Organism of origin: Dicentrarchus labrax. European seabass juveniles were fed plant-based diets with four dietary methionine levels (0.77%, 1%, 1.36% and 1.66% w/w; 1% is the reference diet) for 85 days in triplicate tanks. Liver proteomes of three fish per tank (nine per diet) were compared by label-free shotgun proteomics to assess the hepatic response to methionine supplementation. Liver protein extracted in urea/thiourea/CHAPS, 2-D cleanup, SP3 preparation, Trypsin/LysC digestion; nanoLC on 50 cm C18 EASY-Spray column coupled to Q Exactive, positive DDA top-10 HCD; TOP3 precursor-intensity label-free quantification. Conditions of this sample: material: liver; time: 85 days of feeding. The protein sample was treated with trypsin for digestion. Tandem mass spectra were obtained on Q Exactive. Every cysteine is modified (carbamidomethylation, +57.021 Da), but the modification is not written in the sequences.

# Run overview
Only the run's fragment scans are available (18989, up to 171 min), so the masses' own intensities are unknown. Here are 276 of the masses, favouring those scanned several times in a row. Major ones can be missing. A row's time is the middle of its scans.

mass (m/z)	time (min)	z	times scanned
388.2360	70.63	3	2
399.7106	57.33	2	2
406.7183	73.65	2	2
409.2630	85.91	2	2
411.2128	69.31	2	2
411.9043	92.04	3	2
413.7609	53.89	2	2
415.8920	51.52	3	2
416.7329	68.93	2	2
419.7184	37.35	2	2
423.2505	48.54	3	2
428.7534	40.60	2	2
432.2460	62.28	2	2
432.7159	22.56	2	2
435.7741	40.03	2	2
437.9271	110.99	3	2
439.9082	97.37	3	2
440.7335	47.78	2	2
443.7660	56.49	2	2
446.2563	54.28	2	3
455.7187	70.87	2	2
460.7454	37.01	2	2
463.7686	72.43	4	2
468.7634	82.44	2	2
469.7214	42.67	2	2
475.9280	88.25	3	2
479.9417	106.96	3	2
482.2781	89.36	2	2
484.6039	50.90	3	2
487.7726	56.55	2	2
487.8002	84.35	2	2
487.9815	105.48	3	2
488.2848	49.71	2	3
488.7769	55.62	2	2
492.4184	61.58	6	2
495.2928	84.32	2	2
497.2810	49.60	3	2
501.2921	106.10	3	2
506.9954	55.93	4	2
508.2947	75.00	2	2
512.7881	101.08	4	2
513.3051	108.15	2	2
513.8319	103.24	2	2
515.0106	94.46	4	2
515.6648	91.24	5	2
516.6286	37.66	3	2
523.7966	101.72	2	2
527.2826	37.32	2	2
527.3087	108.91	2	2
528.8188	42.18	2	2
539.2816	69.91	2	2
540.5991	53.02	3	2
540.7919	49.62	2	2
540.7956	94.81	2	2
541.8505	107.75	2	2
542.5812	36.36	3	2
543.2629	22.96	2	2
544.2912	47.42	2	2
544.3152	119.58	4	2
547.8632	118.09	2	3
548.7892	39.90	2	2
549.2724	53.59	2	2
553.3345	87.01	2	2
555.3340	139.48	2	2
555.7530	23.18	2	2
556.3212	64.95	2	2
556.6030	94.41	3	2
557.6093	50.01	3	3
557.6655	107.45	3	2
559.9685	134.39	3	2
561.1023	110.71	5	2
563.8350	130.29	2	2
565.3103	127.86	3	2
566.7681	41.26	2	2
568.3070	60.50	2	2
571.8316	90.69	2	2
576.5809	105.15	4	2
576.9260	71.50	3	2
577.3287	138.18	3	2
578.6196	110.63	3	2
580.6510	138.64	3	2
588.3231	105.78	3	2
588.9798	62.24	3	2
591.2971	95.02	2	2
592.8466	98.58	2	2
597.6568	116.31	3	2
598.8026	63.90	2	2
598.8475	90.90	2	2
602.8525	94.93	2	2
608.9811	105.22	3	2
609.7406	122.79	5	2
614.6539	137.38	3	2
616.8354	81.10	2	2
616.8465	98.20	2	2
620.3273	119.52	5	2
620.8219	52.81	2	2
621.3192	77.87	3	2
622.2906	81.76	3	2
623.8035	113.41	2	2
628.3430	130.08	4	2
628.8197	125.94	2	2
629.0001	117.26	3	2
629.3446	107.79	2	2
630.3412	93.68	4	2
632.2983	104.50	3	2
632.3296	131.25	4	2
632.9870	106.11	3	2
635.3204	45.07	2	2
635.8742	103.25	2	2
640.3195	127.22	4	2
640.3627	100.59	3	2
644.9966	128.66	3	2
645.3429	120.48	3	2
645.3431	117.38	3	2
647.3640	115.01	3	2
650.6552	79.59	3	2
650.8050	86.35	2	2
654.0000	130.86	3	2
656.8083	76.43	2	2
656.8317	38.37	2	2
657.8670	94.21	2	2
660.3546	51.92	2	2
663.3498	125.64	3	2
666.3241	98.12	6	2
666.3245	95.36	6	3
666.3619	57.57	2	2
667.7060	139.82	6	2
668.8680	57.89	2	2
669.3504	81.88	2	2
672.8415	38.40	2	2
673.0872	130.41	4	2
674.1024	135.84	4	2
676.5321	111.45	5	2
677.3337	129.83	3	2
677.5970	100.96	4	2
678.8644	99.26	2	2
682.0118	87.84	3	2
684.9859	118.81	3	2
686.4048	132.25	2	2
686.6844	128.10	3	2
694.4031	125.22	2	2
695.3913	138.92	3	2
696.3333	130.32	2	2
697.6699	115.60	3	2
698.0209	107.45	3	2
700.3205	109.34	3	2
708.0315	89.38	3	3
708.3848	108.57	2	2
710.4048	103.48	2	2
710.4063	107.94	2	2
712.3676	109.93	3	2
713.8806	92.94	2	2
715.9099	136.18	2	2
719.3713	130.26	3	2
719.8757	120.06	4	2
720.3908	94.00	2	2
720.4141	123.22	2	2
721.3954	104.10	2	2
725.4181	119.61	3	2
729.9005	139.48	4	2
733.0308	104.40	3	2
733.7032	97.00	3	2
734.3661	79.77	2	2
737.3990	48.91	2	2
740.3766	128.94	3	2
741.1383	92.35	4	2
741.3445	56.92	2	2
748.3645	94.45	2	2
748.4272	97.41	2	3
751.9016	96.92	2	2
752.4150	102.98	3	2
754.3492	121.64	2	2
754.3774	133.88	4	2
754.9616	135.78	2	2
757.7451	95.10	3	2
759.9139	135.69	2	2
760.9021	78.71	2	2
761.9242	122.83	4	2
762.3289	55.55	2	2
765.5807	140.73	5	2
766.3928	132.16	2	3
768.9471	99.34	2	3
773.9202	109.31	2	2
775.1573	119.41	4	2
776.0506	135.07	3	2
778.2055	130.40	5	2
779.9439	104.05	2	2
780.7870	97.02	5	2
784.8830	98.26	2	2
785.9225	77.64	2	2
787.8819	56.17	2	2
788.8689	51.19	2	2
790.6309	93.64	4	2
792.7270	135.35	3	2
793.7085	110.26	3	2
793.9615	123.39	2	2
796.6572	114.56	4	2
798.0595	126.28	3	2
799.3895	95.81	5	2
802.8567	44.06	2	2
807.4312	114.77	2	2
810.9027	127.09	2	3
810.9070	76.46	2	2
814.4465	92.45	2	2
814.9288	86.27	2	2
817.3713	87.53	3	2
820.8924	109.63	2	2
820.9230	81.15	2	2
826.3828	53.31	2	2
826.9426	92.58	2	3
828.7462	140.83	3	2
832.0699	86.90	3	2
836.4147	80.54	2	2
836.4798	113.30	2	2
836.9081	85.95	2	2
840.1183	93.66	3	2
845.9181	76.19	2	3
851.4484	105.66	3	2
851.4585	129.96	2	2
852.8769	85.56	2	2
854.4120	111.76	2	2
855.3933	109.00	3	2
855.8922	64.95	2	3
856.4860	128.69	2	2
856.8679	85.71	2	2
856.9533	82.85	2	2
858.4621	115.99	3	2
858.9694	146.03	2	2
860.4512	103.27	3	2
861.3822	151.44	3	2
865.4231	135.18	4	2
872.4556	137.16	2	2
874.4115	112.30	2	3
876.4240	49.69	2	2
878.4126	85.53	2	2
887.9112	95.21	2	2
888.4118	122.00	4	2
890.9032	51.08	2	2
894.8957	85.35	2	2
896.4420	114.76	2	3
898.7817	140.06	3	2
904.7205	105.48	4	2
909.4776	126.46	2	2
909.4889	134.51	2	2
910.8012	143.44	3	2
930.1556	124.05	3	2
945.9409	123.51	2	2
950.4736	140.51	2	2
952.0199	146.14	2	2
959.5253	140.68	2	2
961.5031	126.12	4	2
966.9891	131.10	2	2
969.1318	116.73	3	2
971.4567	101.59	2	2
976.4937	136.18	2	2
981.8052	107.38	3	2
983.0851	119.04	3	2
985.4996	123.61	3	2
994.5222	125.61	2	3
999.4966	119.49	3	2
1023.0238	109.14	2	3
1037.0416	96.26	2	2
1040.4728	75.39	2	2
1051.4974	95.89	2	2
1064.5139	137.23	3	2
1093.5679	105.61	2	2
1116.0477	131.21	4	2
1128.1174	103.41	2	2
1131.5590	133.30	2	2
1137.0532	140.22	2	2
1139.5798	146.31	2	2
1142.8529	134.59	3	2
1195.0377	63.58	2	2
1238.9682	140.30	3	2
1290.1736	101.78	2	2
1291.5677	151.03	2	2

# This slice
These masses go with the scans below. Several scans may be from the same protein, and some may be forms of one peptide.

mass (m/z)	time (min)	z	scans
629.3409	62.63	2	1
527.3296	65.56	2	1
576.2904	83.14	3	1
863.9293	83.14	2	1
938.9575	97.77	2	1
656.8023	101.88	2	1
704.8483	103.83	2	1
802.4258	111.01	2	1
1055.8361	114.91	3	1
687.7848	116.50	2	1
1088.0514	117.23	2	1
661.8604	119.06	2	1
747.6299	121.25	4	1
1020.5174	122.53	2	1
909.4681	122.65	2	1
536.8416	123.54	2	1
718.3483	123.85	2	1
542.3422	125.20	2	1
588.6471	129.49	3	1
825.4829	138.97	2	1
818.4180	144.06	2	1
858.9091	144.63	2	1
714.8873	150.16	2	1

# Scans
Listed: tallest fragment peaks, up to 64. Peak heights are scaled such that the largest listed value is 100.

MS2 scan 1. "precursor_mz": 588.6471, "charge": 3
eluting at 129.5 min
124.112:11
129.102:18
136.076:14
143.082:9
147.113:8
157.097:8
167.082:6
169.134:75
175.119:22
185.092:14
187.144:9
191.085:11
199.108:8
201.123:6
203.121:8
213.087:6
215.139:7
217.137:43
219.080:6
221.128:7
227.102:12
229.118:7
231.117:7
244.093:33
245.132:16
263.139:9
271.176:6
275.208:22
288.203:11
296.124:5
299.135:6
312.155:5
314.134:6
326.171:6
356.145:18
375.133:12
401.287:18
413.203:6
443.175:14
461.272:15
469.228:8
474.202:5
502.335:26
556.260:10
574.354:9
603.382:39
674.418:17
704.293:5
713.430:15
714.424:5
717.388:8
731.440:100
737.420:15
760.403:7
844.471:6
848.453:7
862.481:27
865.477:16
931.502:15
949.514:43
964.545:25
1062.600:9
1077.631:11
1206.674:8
Fragment annotation: 147.113 y1 +K, 275.208 y2 +K, 461.272 y4 +AD, 574.354 y5 +I, 737.420 y6 +Y, 865.477 y7 +Q, 964.545 y8 +V, 1077.631 y9 +I, 1206.674 y10 +E, 760.403 y13^2 +SPE, 245.132 b2 +LM, 129.102 y1-H2O, 848.453 y7-NH3, 217.137 a2, 296.124 internal SPE-H2O, 314.134 internal SPE, 356.145 internal PEE, 443.175 internal SPEE, 469.228 internal PEEI, 136.076 immonium Y
Peptide matches:
  LMSPEEIVQYIADKK [firm]
Source protein: Acyl carrier protein (ndufab1b, A0A8C4DFQ6)

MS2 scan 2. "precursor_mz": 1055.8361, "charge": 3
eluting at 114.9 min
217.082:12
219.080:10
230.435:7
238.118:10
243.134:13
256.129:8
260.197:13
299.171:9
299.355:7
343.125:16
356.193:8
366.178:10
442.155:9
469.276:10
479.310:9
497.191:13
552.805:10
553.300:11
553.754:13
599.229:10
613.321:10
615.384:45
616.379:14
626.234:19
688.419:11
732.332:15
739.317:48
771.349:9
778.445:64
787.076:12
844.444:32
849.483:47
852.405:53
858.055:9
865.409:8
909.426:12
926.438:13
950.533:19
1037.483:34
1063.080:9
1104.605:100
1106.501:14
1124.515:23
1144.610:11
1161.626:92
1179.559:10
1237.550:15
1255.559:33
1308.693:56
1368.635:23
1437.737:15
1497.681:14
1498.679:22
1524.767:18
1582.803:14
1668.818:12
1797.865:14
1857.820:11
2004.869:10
Fragment annotation: 260.197 y2 +IK, 615.384 y6, 778.445 y7 +Y, 849.483 y8 +A, 950.533 y9 +T, 1104.605 y11 +PG, 552.805 y11^2, 1161.626 y12 +G, 1308.693 y13 +F, 1437.737 y14 +E, 1524.767 y15 +S, 1668.818 y17 +SG, 1797.865 y18 +E, 497.191 b4, 626.234 b5 +E, 739.317 b6 +L, 852.405 b7 +L, 909.426 b8 +G, 1037.483 b9 +Q, 1124.515 b10 +S, 1255.559 b11 +M, 1368.635 b12 +I, 1497.681 b13 +E, 1857.820 b17, 2004.869 b18 +F, 1144.610 y12-NH3, 1106.501 b10-H2O, 553.754 b10-H2O^2, 1237.550 b11-H2O, 217.082 internal ES, 219.080 internal SM, 238.118 internal PGT-H2O, 243.134 internal EL, 256.129 internal PGT, 299.171 internal LGQ, 356.193 internal GNAL, 1498.679 b13 iso1
Peptide matches:
  MNNHELLGQSMIESGSEFGPGTAYGNALIK [firm]
Source protein: Endophilin-B1 (A0A8C4IGU2)

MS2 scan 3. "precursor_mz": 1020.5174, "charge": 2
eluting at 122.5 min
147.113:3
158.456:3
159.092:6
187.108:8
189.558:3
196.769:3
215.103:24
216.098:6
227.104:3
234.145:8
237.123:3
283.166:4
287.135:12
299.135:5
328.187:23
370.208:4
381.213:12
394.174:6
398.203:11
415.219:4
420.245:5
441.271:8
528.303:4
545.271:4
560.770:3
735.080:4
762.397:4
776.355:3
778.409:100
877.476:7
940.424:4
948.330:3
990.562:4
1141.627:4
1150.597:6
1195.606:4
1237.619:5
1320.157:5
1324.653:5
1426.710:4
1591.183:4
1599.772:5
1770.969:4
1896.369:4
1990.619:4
Fragment annotation: 147.113 y1 +K, 234.145 y2 +S, 381.213 y3 +F, 778.409 y7, 877.476 y8 +V, 990.562 y9 +L, 1150.597 y10 +C, 1237.619 y11 +S, 1599.772 y15, 215.103 b2 +DV, 328.187 b3 +I, 441.271 b4 +L, 528.303 b5 +S, 187.108 a2, 299.135 internal PSN, 398.203 internal VPSN, 545.271 internal PSNVF
Peptide matches:
  DVILSSSTSCLVPSNVFSK [firm]
Source protein: Crystallin, lambda 1 (cryl1, A0A8C4EZ84)

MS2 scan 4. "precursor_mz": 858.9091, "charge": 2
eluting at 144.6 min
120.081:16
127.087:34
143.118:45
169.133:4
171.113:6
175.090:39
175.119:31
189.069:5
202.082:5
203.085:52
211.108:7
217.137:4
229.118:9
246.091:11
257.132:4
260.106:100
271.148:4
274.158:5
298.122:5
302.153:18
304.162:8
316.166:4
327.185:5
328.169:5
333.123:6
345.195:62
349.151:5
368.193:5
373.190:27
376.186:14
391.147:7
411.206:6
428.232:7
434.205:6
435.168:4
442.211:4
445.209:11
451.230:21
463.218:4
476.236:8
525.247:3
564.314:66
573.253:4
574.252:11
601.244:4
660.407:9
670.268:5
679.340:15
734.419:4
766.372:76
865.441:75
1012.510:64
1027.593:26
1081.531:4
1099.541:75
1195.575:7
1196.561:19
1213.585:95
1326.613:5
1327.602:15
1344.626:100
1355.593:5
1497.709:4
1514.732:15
Fragment annotation: 175.119 y1 +R, 304.162 y2 +E, 451.230 y3 +F, 564.314 y4 +I, 679.340 y5 +D, 766.372 y6 +S, 865.441 y7 +V, 1012.510 y8 +F, 1099.541 y9 +S, 1213.585 y10 +N, 1344.626 y11 +M, 1514.732 y13 +GI, 203.085 b2 +AM, 260.106 b3 +G, 373.190 b4 +I, 434.205 y3-NH3, 1081.531 y9-H2O, 1195.575 y10-H2O, 1196.561 y10-NH3, 1326.613 y11-H2O, 1327.602 y11-NH3, 1497.709 y13-NH3, 601.244 b6-NH3, 175.090 a2, 345.195 a4, 143.118 internal GI-CO, 171.113 internal GI, 189.069 internal MG, 202.082 internal NS, 229.118 internal DI, 246.091 internal MN, 302.153 internal MGI, 333.123 internal MNS, 349.151 internal NSF, 376.186 internal DIF, 463.218 internal SDIF, 120.081 immonium F
Peptide matches:
  AMGIMNSFVSDIFER [firm]
Source protein: Histone H2B (A0A8P4GPI9)

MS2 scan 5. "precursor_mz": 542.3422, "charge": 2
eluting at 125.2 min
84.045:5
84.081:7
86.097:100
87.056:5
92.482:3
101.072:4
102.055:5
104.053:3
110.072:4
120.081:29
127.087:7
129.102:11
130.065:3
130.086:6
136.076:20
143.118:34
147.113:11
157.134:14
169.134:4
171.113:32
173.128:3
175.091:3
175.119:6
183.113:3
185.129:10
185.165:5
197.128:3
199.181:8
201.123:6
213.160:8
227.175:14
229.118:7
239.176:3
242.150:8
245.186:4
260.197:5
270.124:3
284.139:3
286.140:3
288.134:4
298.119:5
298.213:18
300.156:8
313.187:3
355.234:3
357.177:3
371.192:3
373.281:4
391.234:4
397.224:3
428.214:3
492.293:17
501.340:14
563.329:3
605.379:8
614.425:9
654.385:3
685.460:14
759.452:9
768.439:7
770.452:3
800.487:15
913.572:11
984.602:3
Fragment annotation: 147.113 y1 +K, 260.197 y2 +L, 373.281 y3 +L, 501.340 y5 +GA, 614.425 y6 +L, 685.460 y7 +A, 800.487 y8 +D, 913.572 y9 +L, 984.602 y10 +A, 171.113 b2 +VA, 129.102 y1-H2O, 130.086 y1-NH3, 143.118 a2, 157.134 internal AL-CO, 185.129 internal AL, 199.181 internal LL-CO, 201.123 internal LD-CO, 227.175 internal LL, 229.118 internal LD, 242.150 internal ALG, 298.213 internal ALL, 300.156 internal ALD, 313.187 internal ALGA, 355.234 internal LGAL, 357.177 internal DALG, 371.192 internal ALDA, 84.081 immonium K-NH3, 86.097 immonium L/I
Peptide matches:
  VALDALGALLK [firm]
Source protein: Cytosolic carboxypeptidase 1 (A0A8C4NRD8)

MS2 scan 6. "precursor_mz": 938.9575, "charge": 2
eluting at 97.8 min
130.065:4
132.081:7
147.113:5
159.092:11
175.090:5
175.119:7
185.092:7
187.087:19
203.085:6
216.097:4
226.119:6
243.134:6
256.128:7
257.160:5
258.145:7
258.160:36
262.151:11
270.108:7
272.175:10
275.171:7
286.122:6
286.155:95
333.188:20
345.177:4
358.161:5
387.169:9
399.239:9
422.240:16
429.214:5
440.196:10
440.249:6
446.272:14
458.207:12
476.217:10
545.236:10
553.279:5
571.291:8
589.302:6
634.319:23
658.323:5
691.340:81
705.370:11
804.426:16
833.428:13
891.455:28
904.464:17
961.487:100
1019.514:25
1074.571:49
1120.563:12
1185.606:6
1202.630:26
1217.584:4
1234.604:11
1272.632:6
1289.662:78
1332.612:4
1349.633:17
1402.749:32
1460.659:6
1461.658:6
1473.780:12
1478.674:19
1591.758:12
Fragment annotation: 147.113 y1 +K, 275.171 y2 +Q, 422.240 y3 +F, 634.319 y5 +PD, 691.340 y6 +G, 804.426 y7 +I, 891.455 y8 +S, 1019.514 y10 +GA, 1120.563 y11 +T, 1234.604 y12 +N, 1349.633 y13 +D, 1478.674 y14 +E, 1591.758 y15 +I, 286.155 b2 +VW, 399.239 b3 +I, 257.160 y2-H2O, 258.145 y2-NH3, 1217.584 y12-NH3, 1332.612 y13-NH3, 1460.659 y14-H2O, 1461.658 y14-NH3, 258.160 a2, 216.097 internal NT, 243.134 internal IE, 270.108 internal GPD, 358.161 internal IED, 429.214 internal WIE, 159.092 immonium W
Peptide matches:
  VWIEDNTGASIGPDFQK [firm]
Source protein: Calponin (A0A8C4F1G1)

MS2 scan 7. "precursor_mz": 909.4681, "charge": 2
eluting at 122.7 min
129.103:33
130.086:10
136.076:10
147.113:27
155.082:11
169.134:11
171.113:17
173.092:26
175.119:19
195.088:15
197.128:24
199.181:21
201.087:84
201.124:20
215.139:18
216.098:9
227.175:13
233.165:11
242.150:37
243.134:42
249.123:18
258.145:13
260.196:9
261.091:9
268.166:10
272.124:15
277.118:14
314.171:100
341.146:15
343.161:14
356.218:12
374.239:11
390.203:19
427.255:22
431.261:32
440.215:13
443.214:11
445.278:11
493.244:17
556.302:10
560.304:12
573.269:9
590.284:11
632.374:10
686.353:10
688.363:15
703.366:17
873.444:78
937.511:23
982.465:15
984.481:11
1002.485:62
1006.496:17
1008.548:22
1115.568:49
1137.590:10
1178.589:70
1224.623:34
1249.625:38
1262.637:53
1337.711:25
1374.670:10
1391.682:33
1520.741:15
Fragment annotation: 147.113 y1 +K, 260.196 y2 +I, 374.239 y3 +N, 431.261 y4 +G, 560.304 y5 +E, 688.363 y6 +Q, 873.444 y8 +GQ, 1002.485 y9 +E, 1115.568 y10 +L, 1262.637 y11 +F, 1391.682 y12 +E, 201.087 b2 +AE, 314.171 b3 +L, 427.255 b4 +L, 556.302 b5 +E, 703.366 b6 +F, 129.103 y1-H2O, 130.086 y1-NH3, 984.481 y9-H2O, 173.092 a2, 199.181 internal LL-CO, 215.139 internal EL-CO, 227.175 internal LL, 243.134 internal EL, 249.123 internal EF-CO, 277.118 internal EF, 356.218 internal ELL, 390.203 internal LEF
Peptide matches:
  AELLEFLEGQQEGNIK [firm]
Source protein: J domain-containing protein (LOC127369371, A0A8P4K5E8)

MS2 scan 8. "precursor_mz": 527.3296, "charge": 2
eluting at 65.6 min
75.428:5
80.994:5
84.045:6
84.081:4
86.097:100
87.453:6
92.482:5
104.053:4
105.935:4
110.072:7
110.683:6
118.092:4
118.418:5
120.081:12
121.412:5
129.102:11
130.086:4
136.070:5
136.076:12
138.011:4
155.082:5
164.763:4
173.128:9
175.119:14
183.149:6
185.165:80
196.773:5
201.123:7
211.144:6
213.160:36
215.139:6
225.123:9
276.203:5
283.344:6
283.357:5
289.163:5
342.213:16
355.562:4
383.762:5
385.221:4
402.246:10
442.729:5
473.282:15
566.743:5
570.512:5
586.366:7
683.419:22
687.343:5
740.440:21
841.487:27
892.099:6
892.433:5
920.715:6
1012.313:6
Fragment annotation: 175.119 y1 +R, 289.163 y2 +N, 402.246 y3 +L, 473.282 y4 +A, 586.366 y5 +L, 683.419 y6 +P, 342.213 y6^2, 740.440 y7 +G, 841.487 y8 +T, 213.160 b2 +LV, 385.221 y3-NH3, 185.165 a2, 155.082 internal GP, 173.128 internal VT-CO, 183.149 internal PL-CO, 201.123 internal VT, 211.144 internal PL, 86.097 immonium L/I
Peptide matches:
  LVTGPLALNR [good]
Source protein: Large ribosomal subunit protein eL6 (A0A8C4E4Z1)

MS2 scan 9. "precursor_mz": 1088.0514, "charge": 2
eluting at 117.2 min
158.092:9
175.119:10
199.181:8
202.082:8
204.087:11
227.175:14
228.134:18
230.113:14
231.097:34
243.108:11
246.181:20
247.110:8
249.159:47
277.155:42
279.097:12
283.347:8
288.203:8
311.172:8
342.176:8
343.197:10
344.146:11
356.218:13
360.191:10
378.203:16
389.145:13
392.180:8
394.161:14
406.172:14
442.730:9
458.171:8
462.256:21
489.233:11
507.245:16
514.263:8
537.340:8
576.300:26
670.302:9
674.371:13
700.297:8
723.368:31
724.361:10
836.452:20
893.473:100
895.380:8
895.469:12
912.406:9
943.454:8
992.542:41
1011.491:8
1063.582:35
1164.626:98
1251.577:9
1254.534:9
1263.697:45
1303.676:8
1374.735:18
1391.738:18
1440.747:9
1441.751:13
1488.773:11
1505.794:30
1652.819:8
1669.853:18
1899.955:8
Fragment annotation: 246.181 y2 +VK, 462.256 y4 +SE, 576.300 y5 +N, 723.368 y6 +F, 836.452 y7 +L, 893.473 y8 +G, 992.542 y9 +V, 1063.582 y10 +A, 1164.626 y11 +T, 1263.697 y12 +V, 1505.794 y14 +NQ, 277.155 b2 +YI, 378.203 b3 +T, 507.245 b4 +E, 670.302 b5 +Y, 912.406 b7 +NQ, 1374.735 y13-NH3, 1488.773 y14-NH3, 360.191 b3-H2O, 489.233 b4-H2O, 895.380 b7-NH3, 249.159 a2, 202.082 internal NS, 228.134 internal QV, 231.097 internal TE, 243.108 internal NQ, 342.176 internal NQV, 394.161 internal TEY, 406.172 internal YNQ
Peptide matches:
  YITEYNQVTAVGLFNSEVK [firm]
Source protein: Endoplasmic reticulum resident protein 27 (LOC127354596, A0A8C4F509)

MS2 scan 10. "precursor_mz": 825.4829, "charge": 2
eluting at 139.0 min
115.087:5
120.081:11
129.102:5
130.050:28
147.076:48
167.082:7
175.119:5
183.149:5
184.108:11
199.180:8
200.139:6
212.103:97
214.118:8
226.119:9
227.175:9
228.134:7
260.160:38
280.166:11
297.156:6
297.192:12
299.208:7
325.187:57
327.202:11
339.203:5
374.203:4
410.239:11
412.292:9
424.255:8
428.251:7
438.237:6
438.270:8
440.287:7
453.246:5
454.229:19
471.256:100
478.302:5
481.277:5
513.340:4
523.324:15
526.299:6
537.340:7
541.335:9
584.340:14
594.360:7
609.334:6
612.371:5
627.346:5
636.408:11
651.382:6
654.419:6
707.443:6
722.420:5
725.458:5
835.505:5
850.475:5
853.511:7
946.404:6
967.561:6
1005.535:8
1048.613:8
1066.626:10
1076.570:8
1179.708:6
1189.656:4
Fragment annotation: 147.076 y1 +Q, 260.160 y2 +I, 374.203 y3 +N, 471.256 y4 +P, 584.340 y5 +L, 227.175 b2 +LL, 440.287 b5 +GGV, 541.335 b6 +T, 654.419 b7 +I, 725.458 b8 +A, 853.511 b9 +Q, 967.561 b11 +GG, 1066.626 b12 +V, 1179.708 b13 +L, 130.050 y1-NH3, 453.246 y4-H2O, 454.229 y4-NH3, 523.324 b6-H2O, 636.408 b7-H2O, 707.443 b8-H2O, 835.505 b9-H2O, 1048.613 b12-H2O, 199.180 a2, 412.292 a5, 513.340 a6, 184.108 internal PN-CO, 200.139 internal NI-CO, 212.103 internal PN, 214.118 internal GGV, 228.134 internal NI, 325.187 internal LPN, 327.202 internal LGGV, 424.255 internal VLPN, 438.270 internal LPNI
Peptide matches:
  LLGGVTIAQGGVLPNIQ [firm]
Source protein: Histone H2B (A0A8P4GPI9)

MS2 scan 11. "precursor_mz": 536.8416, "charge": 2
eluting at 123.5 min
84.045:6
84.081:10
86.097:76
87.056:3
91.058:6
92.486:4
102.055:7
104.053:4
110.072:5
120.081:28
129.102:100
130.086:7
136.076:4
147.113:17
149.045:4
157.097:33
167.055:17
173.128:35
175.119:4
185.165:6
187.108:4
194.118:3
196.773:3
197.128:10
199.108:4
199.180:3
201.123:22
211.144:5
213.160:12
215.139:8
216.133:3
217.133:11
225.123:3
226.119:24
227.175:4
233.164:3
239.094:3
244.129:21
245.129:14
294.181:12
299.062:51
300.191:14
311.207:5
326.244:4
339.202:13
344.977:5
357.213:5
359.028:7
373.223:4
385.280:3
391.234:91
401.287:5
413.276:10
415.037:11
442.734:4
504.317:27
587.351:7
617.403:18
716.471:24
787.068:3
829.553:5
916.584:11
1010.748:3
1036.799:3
Fragment annotation: 147.113 y1 +K, 294.181 y2 +F, 391.234 y3 +P, 504.317 y4 +L, 617.403 y5 +L, 716.471 y6 +V, 829.553 y7 +L, 916.584 y8 +S, 157.097 b2 +GV, 244.129 b3 +S, 357.213 b4 +L, 130.086 y1-NH3, 373.223 y3-H2O, 226.119 b3-H2O, 339.202 b4-H2O, 129.102 a2, 216.133 a3, 173.128 internal SL-CO, 185.165 internal LV-CO, 187.108 internal VS, 199.180 internal LL-CO, 201.123 internal SL, 211.144 internal LP, 213.160 internal LV, 217.133 internal PF-CO, 227.175 internal LL, 245.129 internal PF, 300.191 internal VSL, 326.244 internal LVL, 413.276 internal SLVL, 84.081 immonium K-NH3, 86.097 immonium L/I, 120.081 immonium F
Peptide matches:
  GVSLVLLPFK [firm]
Source protein: CMP-N-acetylneuraminate-beta-galactosamide-alpha-2,3-sialyltransferase 2 (st3gal8, A0A8P4GHT6)

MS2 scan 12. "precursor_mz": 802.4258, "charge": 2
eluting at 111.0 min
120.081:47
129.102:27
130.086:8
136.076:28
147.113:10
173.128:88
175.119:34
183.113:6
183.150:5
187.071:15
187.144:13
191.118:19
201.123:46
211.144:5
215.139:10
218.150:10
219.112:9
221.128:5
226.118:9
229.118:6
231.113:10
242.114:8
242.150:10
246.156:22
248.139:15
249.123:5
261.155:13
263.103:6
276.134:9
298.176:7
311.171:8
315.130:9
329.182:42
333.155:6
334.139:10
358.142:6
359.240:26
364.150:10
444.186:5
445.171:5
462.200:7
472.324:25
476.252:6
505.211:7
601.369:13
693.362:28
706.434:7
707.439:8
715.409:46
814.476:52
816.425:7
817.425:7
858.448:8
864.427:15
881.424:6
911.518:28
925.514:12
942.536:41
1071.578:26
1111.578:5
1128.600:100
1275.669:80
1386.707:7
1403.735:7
Fragment annotation: 175.119 y1 +R, 246.156 y2 +A, 359.240 y3 +L, 472.324 y4 +I, 601.369 y5 +E, 715.409 y6 +N, 814.476 y7 +V, 942.536 y8 +Q, 1071.578 y9 +E, 1128.600 y10 +G, 1275.669 y11 +F, 1403.735 y12 +Q, 201.123 b2 +SL, 329.182 b3 +Q, 476.252 b4 +F, 925.514 y8-NH3, 1111.578 y10-NH3, 1386.707 y12-NH3, 693.362 y12-H2O^2, 183.113 b2-H2O, 311.171 b3-H2O, 173.128 a2, 187.071 internal GE, 242.150 internal LQ, 248.139 internal QF-CO, 276.134 internal QF, 315.130 internal GEQ, 333.155 internal QFG, 334.139 internal FGE, 462.200 internal QFGE, 120.081 immonium F
Peptide matches:
  SLQFGEQVNEILAR [firm]
Source protein: J domain-containing protein (LOC127369371, A0A8P4K5E8)

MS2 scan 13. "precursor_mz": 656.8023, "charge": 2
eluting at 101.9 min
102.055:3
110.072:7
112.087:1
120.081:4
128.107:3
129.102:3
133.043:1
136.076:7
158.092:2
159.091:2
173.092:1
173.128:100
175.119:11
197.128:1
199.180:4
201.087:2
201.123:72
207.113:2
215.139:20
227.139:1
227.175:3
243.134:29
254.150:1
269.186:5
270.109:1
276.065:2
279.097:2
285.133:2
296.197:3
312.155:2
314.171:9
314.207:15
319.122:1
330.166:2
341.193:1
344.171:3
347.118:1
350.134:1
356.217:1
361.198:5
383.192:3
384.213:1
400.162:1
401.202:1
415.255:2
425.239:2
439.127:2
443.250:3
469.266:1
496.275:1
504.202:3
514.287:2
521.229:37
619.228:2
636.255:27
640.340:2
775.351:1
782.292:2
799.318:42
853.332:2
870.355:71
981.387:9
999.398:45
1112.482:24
Fragment annotation: 175.119 y1 +R, 361.198 y2 +W, 521.229 y3 +C, 636.255 y4 +D, 799.318 y5 +Y, 400.162 y5^2, 870.355 y6 +A, 999.398 y7 +E, 1112.482 y8 +L, 201.123 b2 +SL, 314.207 b3 +L, 443.250 b4 +E, 514.287 b5 +A, 158.092 y1-NH3, 344.171 y2-NH3, 504.202 y3-NH3, 619.228 y4-NH3, 782.292 y5-NH3, 853.332 y6-NH3, 981.387 y7-H2O, 296.197 b3-H2O, 425.239 b4-H2O, 496.275 b5-H2O, 173.128 a2, 415.255 a4, 173.092 internal EA-CO, 199.180 internal LL-CO, 201.087 internal EA, 215.139 internal LE-CO, 227.175 internal LL, 243.134 internal LE, 276.065 internal DC, 279.097 internal YD, 314.171 internal LEA, 319.122 internal CW-CO, 347.118 internal CW, 350.134 internal AYD, 356.217 internal LLE, 439.127 internal YDC, 102.055 immonium E, 112.087 immonium R-NH3, 133.043 immonium C(cam), 136.076 immonium Y, 159.091 immonium W
Peptide matches:
  SLLEAYDCWR [firm]
Source protein: Dihydropyrimidinase (A0A8C4F8V0)

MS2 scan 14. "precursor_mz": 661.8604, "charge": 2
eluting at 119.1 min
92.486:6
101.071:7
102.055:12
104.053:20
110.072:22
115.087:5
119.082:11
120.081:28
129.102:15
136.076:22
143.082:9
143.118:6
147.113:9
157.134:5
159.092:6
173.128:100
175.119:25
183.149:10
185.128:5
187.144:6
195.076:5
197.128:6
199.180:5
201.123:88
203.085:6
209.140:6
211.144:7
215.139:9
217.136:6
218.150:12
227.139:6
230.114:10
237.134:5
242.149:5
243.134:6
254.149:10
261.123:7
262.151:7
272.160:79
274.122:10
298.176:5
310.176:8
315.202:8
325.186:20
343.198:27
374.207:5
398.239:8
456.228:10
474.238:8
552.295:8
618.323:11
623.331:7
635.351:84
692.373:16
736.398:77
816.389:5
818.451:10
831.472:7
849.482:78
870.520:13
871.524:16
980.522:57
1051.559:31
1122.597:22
Fragment annotation: 175.119 y1 +R, 262.151 y2 +S, 635.351 y5 +PYI, 736.398 y6 +T, 849.482 y7 +L, 980.522 y8 +M, 1051.559 y9 +A, 1122.597 y10 +A, 201.123 b2 +SL, 272.160 b3 +A, 343.198 b4 +A, 474.238 b5 +M, 618.323 y5-NH3, 831.472 y7-H2O, 254.149 b3-H2O, 325.186 b4-H2O, 456.228 b5-H2O, 173.128 a2, 315.202 a4, 115.087 internal AA-CO, 143.082 internal AA, 157.134 internal LA-CO, 185.128 internal LA, 187.144 internal LT-CO, 197.128 internal LT-H2O, 203.085 internal AM, 215.139 internal LT, 261.123 internal PY, 274.122 internal AAM, 374.207 internal PYI, 104.053 immonium M, 136.076 immonium Y
Peptide matches:
  SLAAMLTPYISR [firm]
Source protein: J domain-containing protein (LOC127369371, A0A8P4K5E8)

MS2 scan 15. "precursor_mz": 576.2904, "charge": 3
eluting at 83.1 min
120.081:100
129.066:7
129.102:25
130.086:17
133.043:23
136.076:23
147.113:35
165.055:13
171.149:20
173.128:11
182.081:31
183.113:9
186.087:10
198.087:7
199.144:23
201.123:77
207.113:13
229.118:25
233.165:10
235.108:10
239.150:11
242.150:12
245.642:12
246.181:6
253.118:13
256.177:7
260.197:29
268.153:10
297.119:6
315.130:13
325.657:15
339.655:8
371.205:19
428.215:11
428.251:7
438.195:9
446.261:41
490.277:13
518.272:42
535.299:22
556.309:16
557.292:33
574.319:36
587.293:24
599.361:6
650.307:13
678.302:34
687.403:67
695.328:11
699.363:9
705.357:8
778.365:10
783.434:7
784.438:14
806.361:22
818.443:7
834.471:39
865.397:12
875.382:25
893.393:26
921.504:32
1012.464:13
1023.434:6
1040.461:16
Fragment annotation: 147.113 y1 +K, 260.197 y2 +L, 446.261 y4 +GE, 574.319 y5 +Q, 687.403 y6 +L, 834.471 y7 +F, 921.504 y8 +S, 256.177 b2 +VR, 371.205 b3 +D, 518.272 b4 +F, 678.302 b5 +C, 339.655 b5^2, 806.361 b6 +Q, 893.393 b7 +S, 1040.461 b8 +F, 129.102 y1-H2O, 130.086 y1-NH3, 428.251 y4-H2O, 556.309 y5-H2O, 557.292 y5-NH3, 239.150 b2-NH3, 120.081 b2-NH3^2, 875.382 b7-H2O, 438.195 b7-H2O^2, 1023.434 b8-NH3, 490.277 a4, 650.307 a5, 778.365 a6, 865.397 a7, 1012.464 a8, 186.087 internal QG, 207.113 internal SF-CO, 235.108 internal SF, 242.150 internal LQ, 297.119 internal QGE-H2O, 315.130 internal QGE, 428.215 internal LQGE, 133.043 immonium C(cam)
Peptide matches:
  VRDFCQSFLQGELK [firm]
Source protein: Endoplasmic reticulum resident protein 27 (LOC127354596, A0A8C4F509)

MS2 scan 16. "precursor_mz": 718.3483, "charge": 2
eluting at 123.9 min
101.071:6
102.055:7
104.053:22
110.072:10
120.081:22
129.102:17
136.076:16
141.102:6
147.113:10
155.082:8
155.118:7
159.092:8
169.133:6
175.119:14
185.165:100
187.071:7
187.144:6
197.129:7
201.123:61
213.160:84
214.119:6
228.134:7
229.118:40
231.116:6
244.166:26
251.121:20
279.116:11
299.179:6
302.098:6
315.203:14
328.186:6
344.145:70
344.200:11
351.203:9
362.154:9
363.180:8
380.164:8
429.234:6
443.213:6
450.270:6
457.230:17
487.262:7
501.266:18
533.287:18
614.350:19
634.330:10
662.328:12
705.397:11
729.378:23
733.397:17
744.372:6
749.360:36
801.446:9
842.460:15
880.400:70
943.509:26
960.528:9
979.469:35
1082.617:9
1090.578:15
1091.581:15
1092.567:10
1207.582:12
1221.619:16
Fragment annotation: 175.119 y1 +R, 363.180 y3 +GM, 533.287 y5 +GL, 662.328 y6 +E, 749.360 y7 +S, 880.400 y8 +M, 979.469 y9 +V, 1207.582 y11 +DL, 229.118 b2 +DI, 344.145 b3 +D, 457.230 b4 +L, 201.123 a2, 429.234 a4, 228.134 internal GLG, 328.186 internal DLV, 344.200 internal LVM, 102.055 immonium E, 104.053 immonium M
Peptide matches:
  DIDLVMSEGLGMR [firm]
Source protein: Crystallin, lambda 1 (cryl1, A0A8C4EZ84)

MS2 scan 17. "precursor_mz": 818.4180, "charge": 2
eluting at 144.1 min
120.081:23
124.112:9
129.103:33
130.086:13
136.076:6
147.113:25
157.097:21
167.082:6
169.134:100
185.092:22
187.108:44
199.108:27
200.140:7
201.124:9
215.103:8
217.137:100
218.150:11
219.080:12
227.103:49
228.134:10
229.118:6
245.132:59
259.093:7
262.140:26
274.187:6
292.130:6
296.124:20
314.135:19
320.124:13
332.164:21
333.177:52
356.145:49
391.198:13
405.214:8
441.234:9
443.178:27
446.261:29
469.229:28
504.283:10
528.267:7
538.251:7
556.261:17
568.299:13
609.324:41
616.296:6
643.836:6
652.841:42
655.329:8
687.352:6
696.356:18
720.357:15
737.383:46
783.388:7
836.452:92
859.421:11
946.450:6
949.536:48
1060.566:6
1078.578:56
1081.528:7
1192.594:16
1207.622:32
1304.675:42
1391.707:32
Relative to scan 1, the neutral mass is about 128.10 Da lighter. Recurring here: that scan's b2 and y1. Shifted by that mass: scan 1's y4 to 333.177 (y3 here), y5 to 446.261 (y4 here), y6 to 609.324 (y5 here), y7 to 737.383 (y6 here), y8 to 836.452 (y7 here).
Fragment annotation: 147.113 y1 +K, 262.140 y2 +D, 333.177 y3 +A, 446.261 y4 +I, 609.324 y5 +Y, 737.383 y6 +Q, 836.452 y7 +V, 949.536 y8 +I, 1078.578 y9 +E, 1207.622 y10 +E, 1304.675 y11 +P, 652.841 y11^2, 1391.707 y12 +S, 696.356 y12^2, 245.132 b2 +LM, 332.164 b3 +S, 129.103 y1-H2O, 130.086 y1-NH3, 720.357 y6-NH3, 1060.566 y9-H2O, 643.836 y11-H2O^2, 687.352 y12-H2O^2, 217.137 a2, 157.097 internal SP-CO, 167.082 internal SP-H2O, 185.092 internal SP, 199.108 internal PE-CO, 200.140 internal VQ-CO, 219.080 internal MS, 227.103 internal PE, 228.134 internal VQ, 259.093 internal EE, 292.130 internal QY, 296.124 internal SPE-H2O, 314.135 internal SPE, 356.145 internal PEE, 391.198 internal VQY, 405.214 internal QYI, 443.178 internal SPEE, 469.229 internal PEEI, 504.283 internal IVQY, 568.299 internal PEEIV, 136.076 immonium Y
Peptide matches:
  LMSPEEIVQYIADK [firm]
Source protein: Acyl carrier protein (ndufab1b, A0A8C4DFQ6)

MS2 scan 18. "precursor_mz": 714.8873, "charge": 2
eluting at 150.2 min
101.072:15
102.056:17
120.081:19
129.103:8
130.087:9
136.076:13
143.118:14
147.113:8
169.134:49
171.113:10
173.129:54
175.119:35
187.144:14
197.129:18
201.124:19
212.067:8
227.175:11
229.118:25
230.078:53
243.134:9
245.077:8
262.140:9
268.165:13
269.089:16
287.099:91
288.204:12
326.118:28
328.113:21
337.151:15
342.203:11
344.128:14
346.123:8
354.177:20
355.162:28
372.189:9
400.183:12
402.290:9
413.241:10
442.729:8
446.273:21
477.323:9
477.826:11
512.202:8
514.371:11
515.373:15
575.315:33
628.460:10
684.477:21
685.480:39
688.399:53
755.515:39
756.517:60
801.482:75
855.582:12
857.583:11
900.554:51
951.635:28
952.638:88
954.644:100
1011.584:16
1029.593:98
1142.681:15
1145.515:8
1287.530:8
Fragment annotation: 175.119 y1 +R, 446.273 y4 +ALS, 575.315 y5 +E, 688.399 y6 +L, 801.482 y7 +L, 900.554 y8 +V, 1029.593 y9 +E, 1142.681 y10 +I, 230.078 b2 +DN, 287.099 b3 +G, 400.183 b4 +I, 1011.584 y9-H2O, 212.067 b2-H2O, 269.089 b3-H2O, 512.202 b5-NH3, 372.189 a4, 342.203 internal IEV, 102.056 immonium E
Peptide matches:
  DNGIEVLLEALSR [firm]
Source protein: J domain-containing protein (LOC127369371, A0A8P4K5E8)

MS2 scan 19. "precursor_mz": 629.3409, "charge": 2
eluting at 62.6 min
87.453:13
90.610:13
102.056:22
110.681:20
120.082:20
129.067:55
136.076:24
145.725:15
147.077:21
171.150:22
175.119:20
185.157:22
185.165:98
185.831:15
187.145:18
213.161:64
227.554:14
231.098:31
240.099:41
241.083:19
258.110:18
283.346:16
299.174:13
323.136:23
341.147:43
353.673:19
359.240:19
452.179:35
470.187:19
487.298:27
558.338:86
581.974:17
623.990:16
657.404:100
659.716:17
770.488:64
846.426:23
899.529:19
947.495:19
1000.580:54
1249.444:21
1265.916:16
Fragment annotation: 175.119 y1 +R, 359.240 y3 +AL, 487.298 y4 +Q, 558.338 y5 +A, 657.404 y6 +V, 770.488 y7 +L, 899.529 y8 +E, 1000.580 y9 +T, 258.110 b2 +EQ, 240.099 b2-H2O, 241.083 b2-NH3, 341.147 b3-H2O, 470.187 b4-H2O, 102.056 a1, 185.165 internal LV-CO, 213.161 internal LV, 231.098 internal TE, 299.174 internal VAQ
Peptide matches:
  EQTELVAQALR [firm]
Source protein: J domain-containing protein (LOC127369371, A0A8P4K5E8)

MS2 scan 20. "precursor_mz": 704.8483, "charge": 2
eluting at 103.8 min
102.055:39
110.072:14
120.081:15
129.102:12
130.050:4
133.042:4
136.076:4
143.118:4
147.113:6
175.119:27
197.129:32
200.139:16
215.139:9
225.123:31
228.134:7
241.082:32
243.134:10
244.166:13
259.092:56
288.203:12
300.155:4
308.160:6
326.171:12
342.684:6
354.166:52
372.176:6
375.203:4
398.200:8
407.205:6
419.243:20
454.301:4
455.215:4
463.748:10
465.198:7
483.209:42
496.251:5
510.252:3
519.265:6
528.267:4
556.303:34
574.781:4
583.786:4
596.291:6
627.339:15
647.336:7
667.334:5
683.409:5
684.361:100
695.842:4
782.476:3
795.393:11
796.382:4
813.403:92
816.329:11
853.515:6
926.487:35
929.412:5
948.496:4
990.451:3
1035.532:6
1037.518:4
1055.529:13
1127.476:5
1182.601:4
Fragment annotation: 175.119 y1 +R, 288.203 y2 +L, 419.243 y3 +M, 556.303 y4 +H, 627.339 y5 +A, 684.361 y6 +G, 342.684 y6^2, 813.403 y7 +E, 407.205 y7^2, 926.487 y8 +L, 463.748 y8^2, 1055.529 y9 +E, 528.267 y9^2, 225.123 b2 +(-17.03)-QL, 354.166 b3 +E, 483.209 b4 +E, 596.291 b5 +L, 990.451 b9, 667.334 y6-NH3, 795.393 y7-H2O, 796.382 y7-NH3, 398.200 y7-H2O^2, 1037.518 y9-H2O, 519.265 y9-H2O^2, 583.786 y10-H2O^2, 465.198 b4-H2O, 197.129 a2, 326.171 a3, 455.215 a4, 695.842 precursor-H2O^2, 215.139 internal LE-CO, 241.082 internal EE-H2O, 243.134 internal LE, 259.092 internal EE, 300.155 internal LEG, 372.176 internal LEE, 102.055 immonium E, 110.072 immonium H
Peptide matches:
  (-17.03)-QLEELEGAHMLR [firm]
Source protein: Crystallin, lambda 1 (cryl1, A0A8C4EZ84)

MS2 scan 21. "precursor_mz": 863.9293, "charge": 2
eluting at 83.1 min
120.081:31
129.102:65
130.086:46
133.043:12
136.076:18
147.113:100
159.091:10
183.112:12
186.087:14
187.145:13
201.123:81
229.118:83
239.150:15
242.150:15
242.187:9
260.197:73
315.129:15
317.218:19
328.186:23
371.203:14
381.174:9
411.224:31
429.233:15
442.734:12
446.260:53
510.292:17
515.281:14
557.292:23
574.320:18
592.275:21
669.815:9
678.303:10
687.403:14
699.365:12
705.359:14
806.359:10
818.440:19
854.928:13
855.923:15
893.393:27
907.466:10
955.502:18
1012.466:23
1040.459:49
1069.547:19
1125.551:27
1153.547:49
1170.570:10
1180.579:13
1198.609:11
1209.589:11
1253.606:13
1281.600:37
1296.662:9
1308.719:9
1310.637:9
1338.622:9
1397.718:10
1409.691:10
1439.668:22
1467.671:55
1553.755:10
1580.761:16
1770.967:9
Same neutral mass as scan 15, in a different charge state and at about the same time. Recurring here: that scan's b6, b7, b8, y1, y2, y4, y5 and y6.
Fragment annotation: 147.113 y1 +K, 260.197 y2 +L, 446.260 y4 +GE, 574.320 y5 +Q, 687.403 y6 +L, 1209.589 y10, 371.203 b3 +VRD, 678.303 b5 +FC, 806.359 b6 +Q, 893.393 b7 +S, 1040.459 b8 +F, 1153.547 b9 +L, 1281.600 b10 +Q, 1338.622 b11 +G, 669.815 b11^2, 1467.671 b12 +E, 1580.761 b13 +L, 129.102 y1-H2O, 130.086 y1-NH3, 242.187 y2-H2O, 429.233 y4-NH3, 557.292 y5-NH3, 239.150 b2-NH3, 1012.466 a8, 1125.551 a9, 1253.606 a10, 1310.637 a11, 1439.668 a12, 854.928 precursor-H2O^2, 186.087 internal QG, 242.150 internal LQ, 315.129 internal QGE, 120.081 immonium F, 133.043 immonium C(cam)
Peptide matches:
  VRDFCQSFLQGELK [firm]
Source protein: Endoplasmic reticulum resident protein 27 (LOC127354596, A0A8C4F509)

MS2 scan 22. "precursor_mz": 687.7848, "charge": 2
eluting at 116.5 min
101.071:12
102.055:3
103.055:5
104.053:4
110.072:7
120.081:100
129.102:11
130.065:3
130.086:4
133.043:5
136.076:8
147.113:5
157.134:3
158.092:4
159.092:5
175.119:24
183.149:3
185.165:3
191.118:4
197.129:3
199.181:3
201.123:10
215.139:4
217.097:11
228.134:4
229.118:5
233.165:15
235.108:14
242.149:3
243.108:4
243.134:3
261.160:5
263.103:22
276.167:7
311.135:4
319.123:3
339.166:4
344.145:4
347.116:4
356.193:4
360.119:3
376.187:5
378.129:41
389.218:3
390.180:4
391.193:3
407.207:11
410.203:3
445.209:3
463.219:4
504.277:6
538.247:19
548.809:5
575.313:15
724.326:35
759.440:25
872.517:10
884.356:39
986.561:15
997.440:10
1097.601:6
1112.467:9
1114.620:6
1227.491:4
Fragment annotation: 175.119 y1 +R, 276.167 y2 +T, 407.207 y3 +M, 538.247 y4 +M, 724.326 y5 +W, 884.356 y6 +C, 997.440 y7 +L, 1112.467 y8 +D, 1227.491 y9 +D, 263.103 b2 +FD, 378.129 b3 +D, 158.092 y1-NH3, 390.180 y3-NH3, 360.119 b3-H2O, 235.108 a2, 201.123 internal DL-CO, 229.118 internal DL, 319.123 internal CW-CO, 344.145 internal DDL, 347.116 internal CW, 104.053 immonium M, 120.081 immonium F, 133.043 immonium C(cam), 159.092 immonium W
Peptide matches:
  FDDLCWMMTR [firm]
Source protein: PH domain-containing protein (def6c, A0A8P4GMD6)
Probably co-isolated: FLQNLALALSER (2+), giving 261.160 b2, 389.218 b3, 391.193 y3, 504.277 y4, 575.313 y5, 759.440 y7, 872.517 y8, 986.561 y9, 1114.620 y10

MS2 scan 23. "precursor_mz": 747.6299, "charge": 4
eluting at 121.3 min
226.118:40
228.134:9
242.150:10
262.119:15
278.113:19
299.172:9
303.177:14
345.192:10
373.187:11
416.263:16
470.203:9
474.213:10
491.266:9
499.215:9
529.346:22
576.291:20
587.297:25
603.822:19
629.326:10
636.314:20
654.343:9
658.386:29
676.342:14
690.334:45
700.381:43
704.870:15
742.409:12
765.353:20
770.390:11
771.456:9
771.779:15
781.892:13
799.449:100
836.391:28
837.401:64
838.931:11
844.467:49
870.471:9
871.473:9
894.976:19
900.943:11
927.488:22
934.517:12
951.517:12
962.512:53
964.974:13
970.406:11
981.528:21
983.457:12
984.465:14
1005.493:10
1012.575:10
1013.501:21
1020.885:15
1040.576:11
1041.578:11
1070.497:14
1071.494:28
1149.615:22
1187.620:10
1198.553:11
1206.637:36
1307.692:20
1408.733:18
Fragment annotation: 303.177 y2 +QR, 416.263 y3 +L, 529.346 y4 +L, 658.386 y5 +E, 844.467 y6 +W, 981.528 y7 +H, 491.266 y7^2, 1149.615 y9 +PA, 1206.637 y10 +G, 603.822 y10^2, 1307.692 y11 +T, 654.343 y11^2, 1408.733 y12 +T, 704.870 y12^2, 770.390 y13^2 +M, 900.943 y15^2 +FN, 964.974 y17^2 +GA, 1013.501 y18^2 +P, 474.213 b4, 587.297 b5 +L, 700.381 b6 +L, 799.449 b7 +V, 962.512 b8 +Y, 1187.620 b11 +PGA, 771.456 a7, 934.517 a8, 226.118 internal PGA, 242.150 internal QL, 262.119 internal FN, 373.187 internal PGAF
Peptide matches:
  KGCQLLVYPGAFNMTTGPAHWELLQR [firm]
Source protein: omega-amidase (A0A8P4GG50)

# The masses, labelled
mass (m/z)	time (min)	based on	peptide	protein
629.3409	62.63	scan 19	EQTELVAQALR	J domain-containing protein (A0A8P4K5E8)
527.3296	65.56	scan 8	LVTGPLALNR	Large ribosomal subunit protein eL6 (A0A8C4E4Z1)
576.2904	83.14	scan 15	VRDFCQSFLQGELK	Endoplasmic reticulum resident protein 27 (A0A8C4F509)
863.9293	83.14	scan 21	VRDFCQSFLQGELK	Endoplasmic reticulum resident protein 27 (A0A8C4F509)
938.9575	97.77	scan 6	VWIEDNTGASIGPDFQK	Calponin (A0A8C4F1G1)
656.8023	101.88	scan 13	SLLEAYDCWR	Dihydropyrimidinase (A0A8C4F8V0)
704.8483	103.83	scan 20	(-17.03)-QLEELEGAHMLR	cryl1
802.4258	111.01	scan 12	SLQFGEQVNEILAR	J domain-containing protein (A0A8P4K5E8)
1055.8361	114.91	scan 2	MNNHELLGQSMIESGSEFGPGTAYGNALIK	Endophilin-B1 (A0A8C4IGU2)
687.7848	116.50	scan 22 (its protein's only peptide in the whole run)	FDDLCWMMTR	def6c (rests on one peptide)
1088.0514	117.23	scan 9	YITEYNQVTAVGLFNSEVK	Endoplasmic reticulum resident protein 27 (A0A8C4F509)
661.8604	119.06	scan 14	SLAAMLTPYISR	J domain-containing protein (A0A8P4K5E8)
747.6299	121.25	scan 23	KGCQLLVYPGAFNMTTGPAHWELLQR	omega-amidase (A0A8P4GG50)
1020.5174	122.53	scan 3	DVILSSSTSCLVPSNVFSK	cryl1
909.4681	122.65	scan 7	AELLEFLEGQQEGNIK	J domain-containing protein (A0A8P4K5E8)
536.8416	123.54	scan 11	GVSLVLLPFK	st3gal8
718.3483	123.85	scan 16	DIDLVMSEGLGMR	cryl1
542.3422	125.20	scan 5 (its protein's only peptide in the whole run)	VALDALGALLK	Cytosolic carboxypeptidase 1 (A0A8C4NRD8) (rests on one peptide)
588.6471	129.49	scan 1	LMSPEEIVQYIADKK	ndufab1b
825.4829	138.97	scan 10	LLGGVTIAQGGVLPNIQ	Histone H2B (A0A8P4GPI9)
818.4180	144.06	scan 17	LMSPEEIVQYIADK	ndufab1b
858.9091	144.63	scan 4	AMGIMNSFVSDIFER	Histone H2B (A0A8P4GPI9)
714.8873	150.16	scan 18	DNGIEVLLEALSR	J domain-containing protein (A0A8P4K5E8)

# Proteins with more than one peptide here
- Scans 1 and 17: 2 peptides of Acyl carrier protein (ndufab1b, A0A8C4DFQ6). These scans cover residues 138-152 of its 156 residues.
- Scans 3, 16 and 20: 3 peptides of Crystallin, lambda 1 (cryl1, A0A8C4EZ84). These scans cover residues 52-63, 116-134 and 219-231 of its 317 residues.
- Scans 4 and 10: 2 peptides of Histone H2B (A0A8P4GPI9). These scans cover residues 84-98 and 215-231 of its 246 residues.
- Scans 7, 12, 14, 18 and 19: 5 peptides of J domain-containing protein (LOC127369371, A0A8P4K5E8). These scans cover residues 1459-1471, 1640-1651, 1682-1697, 2152-2162 and 2201-2214 of its 2272 residues.
- Scans 9, 15 and 21: 2 peptides of Endoplasmic reticulum resident protein 27 (LOC127354596, A0A8C4F509). These scans cover residues 126-144 and 228-241 of its 254 residues.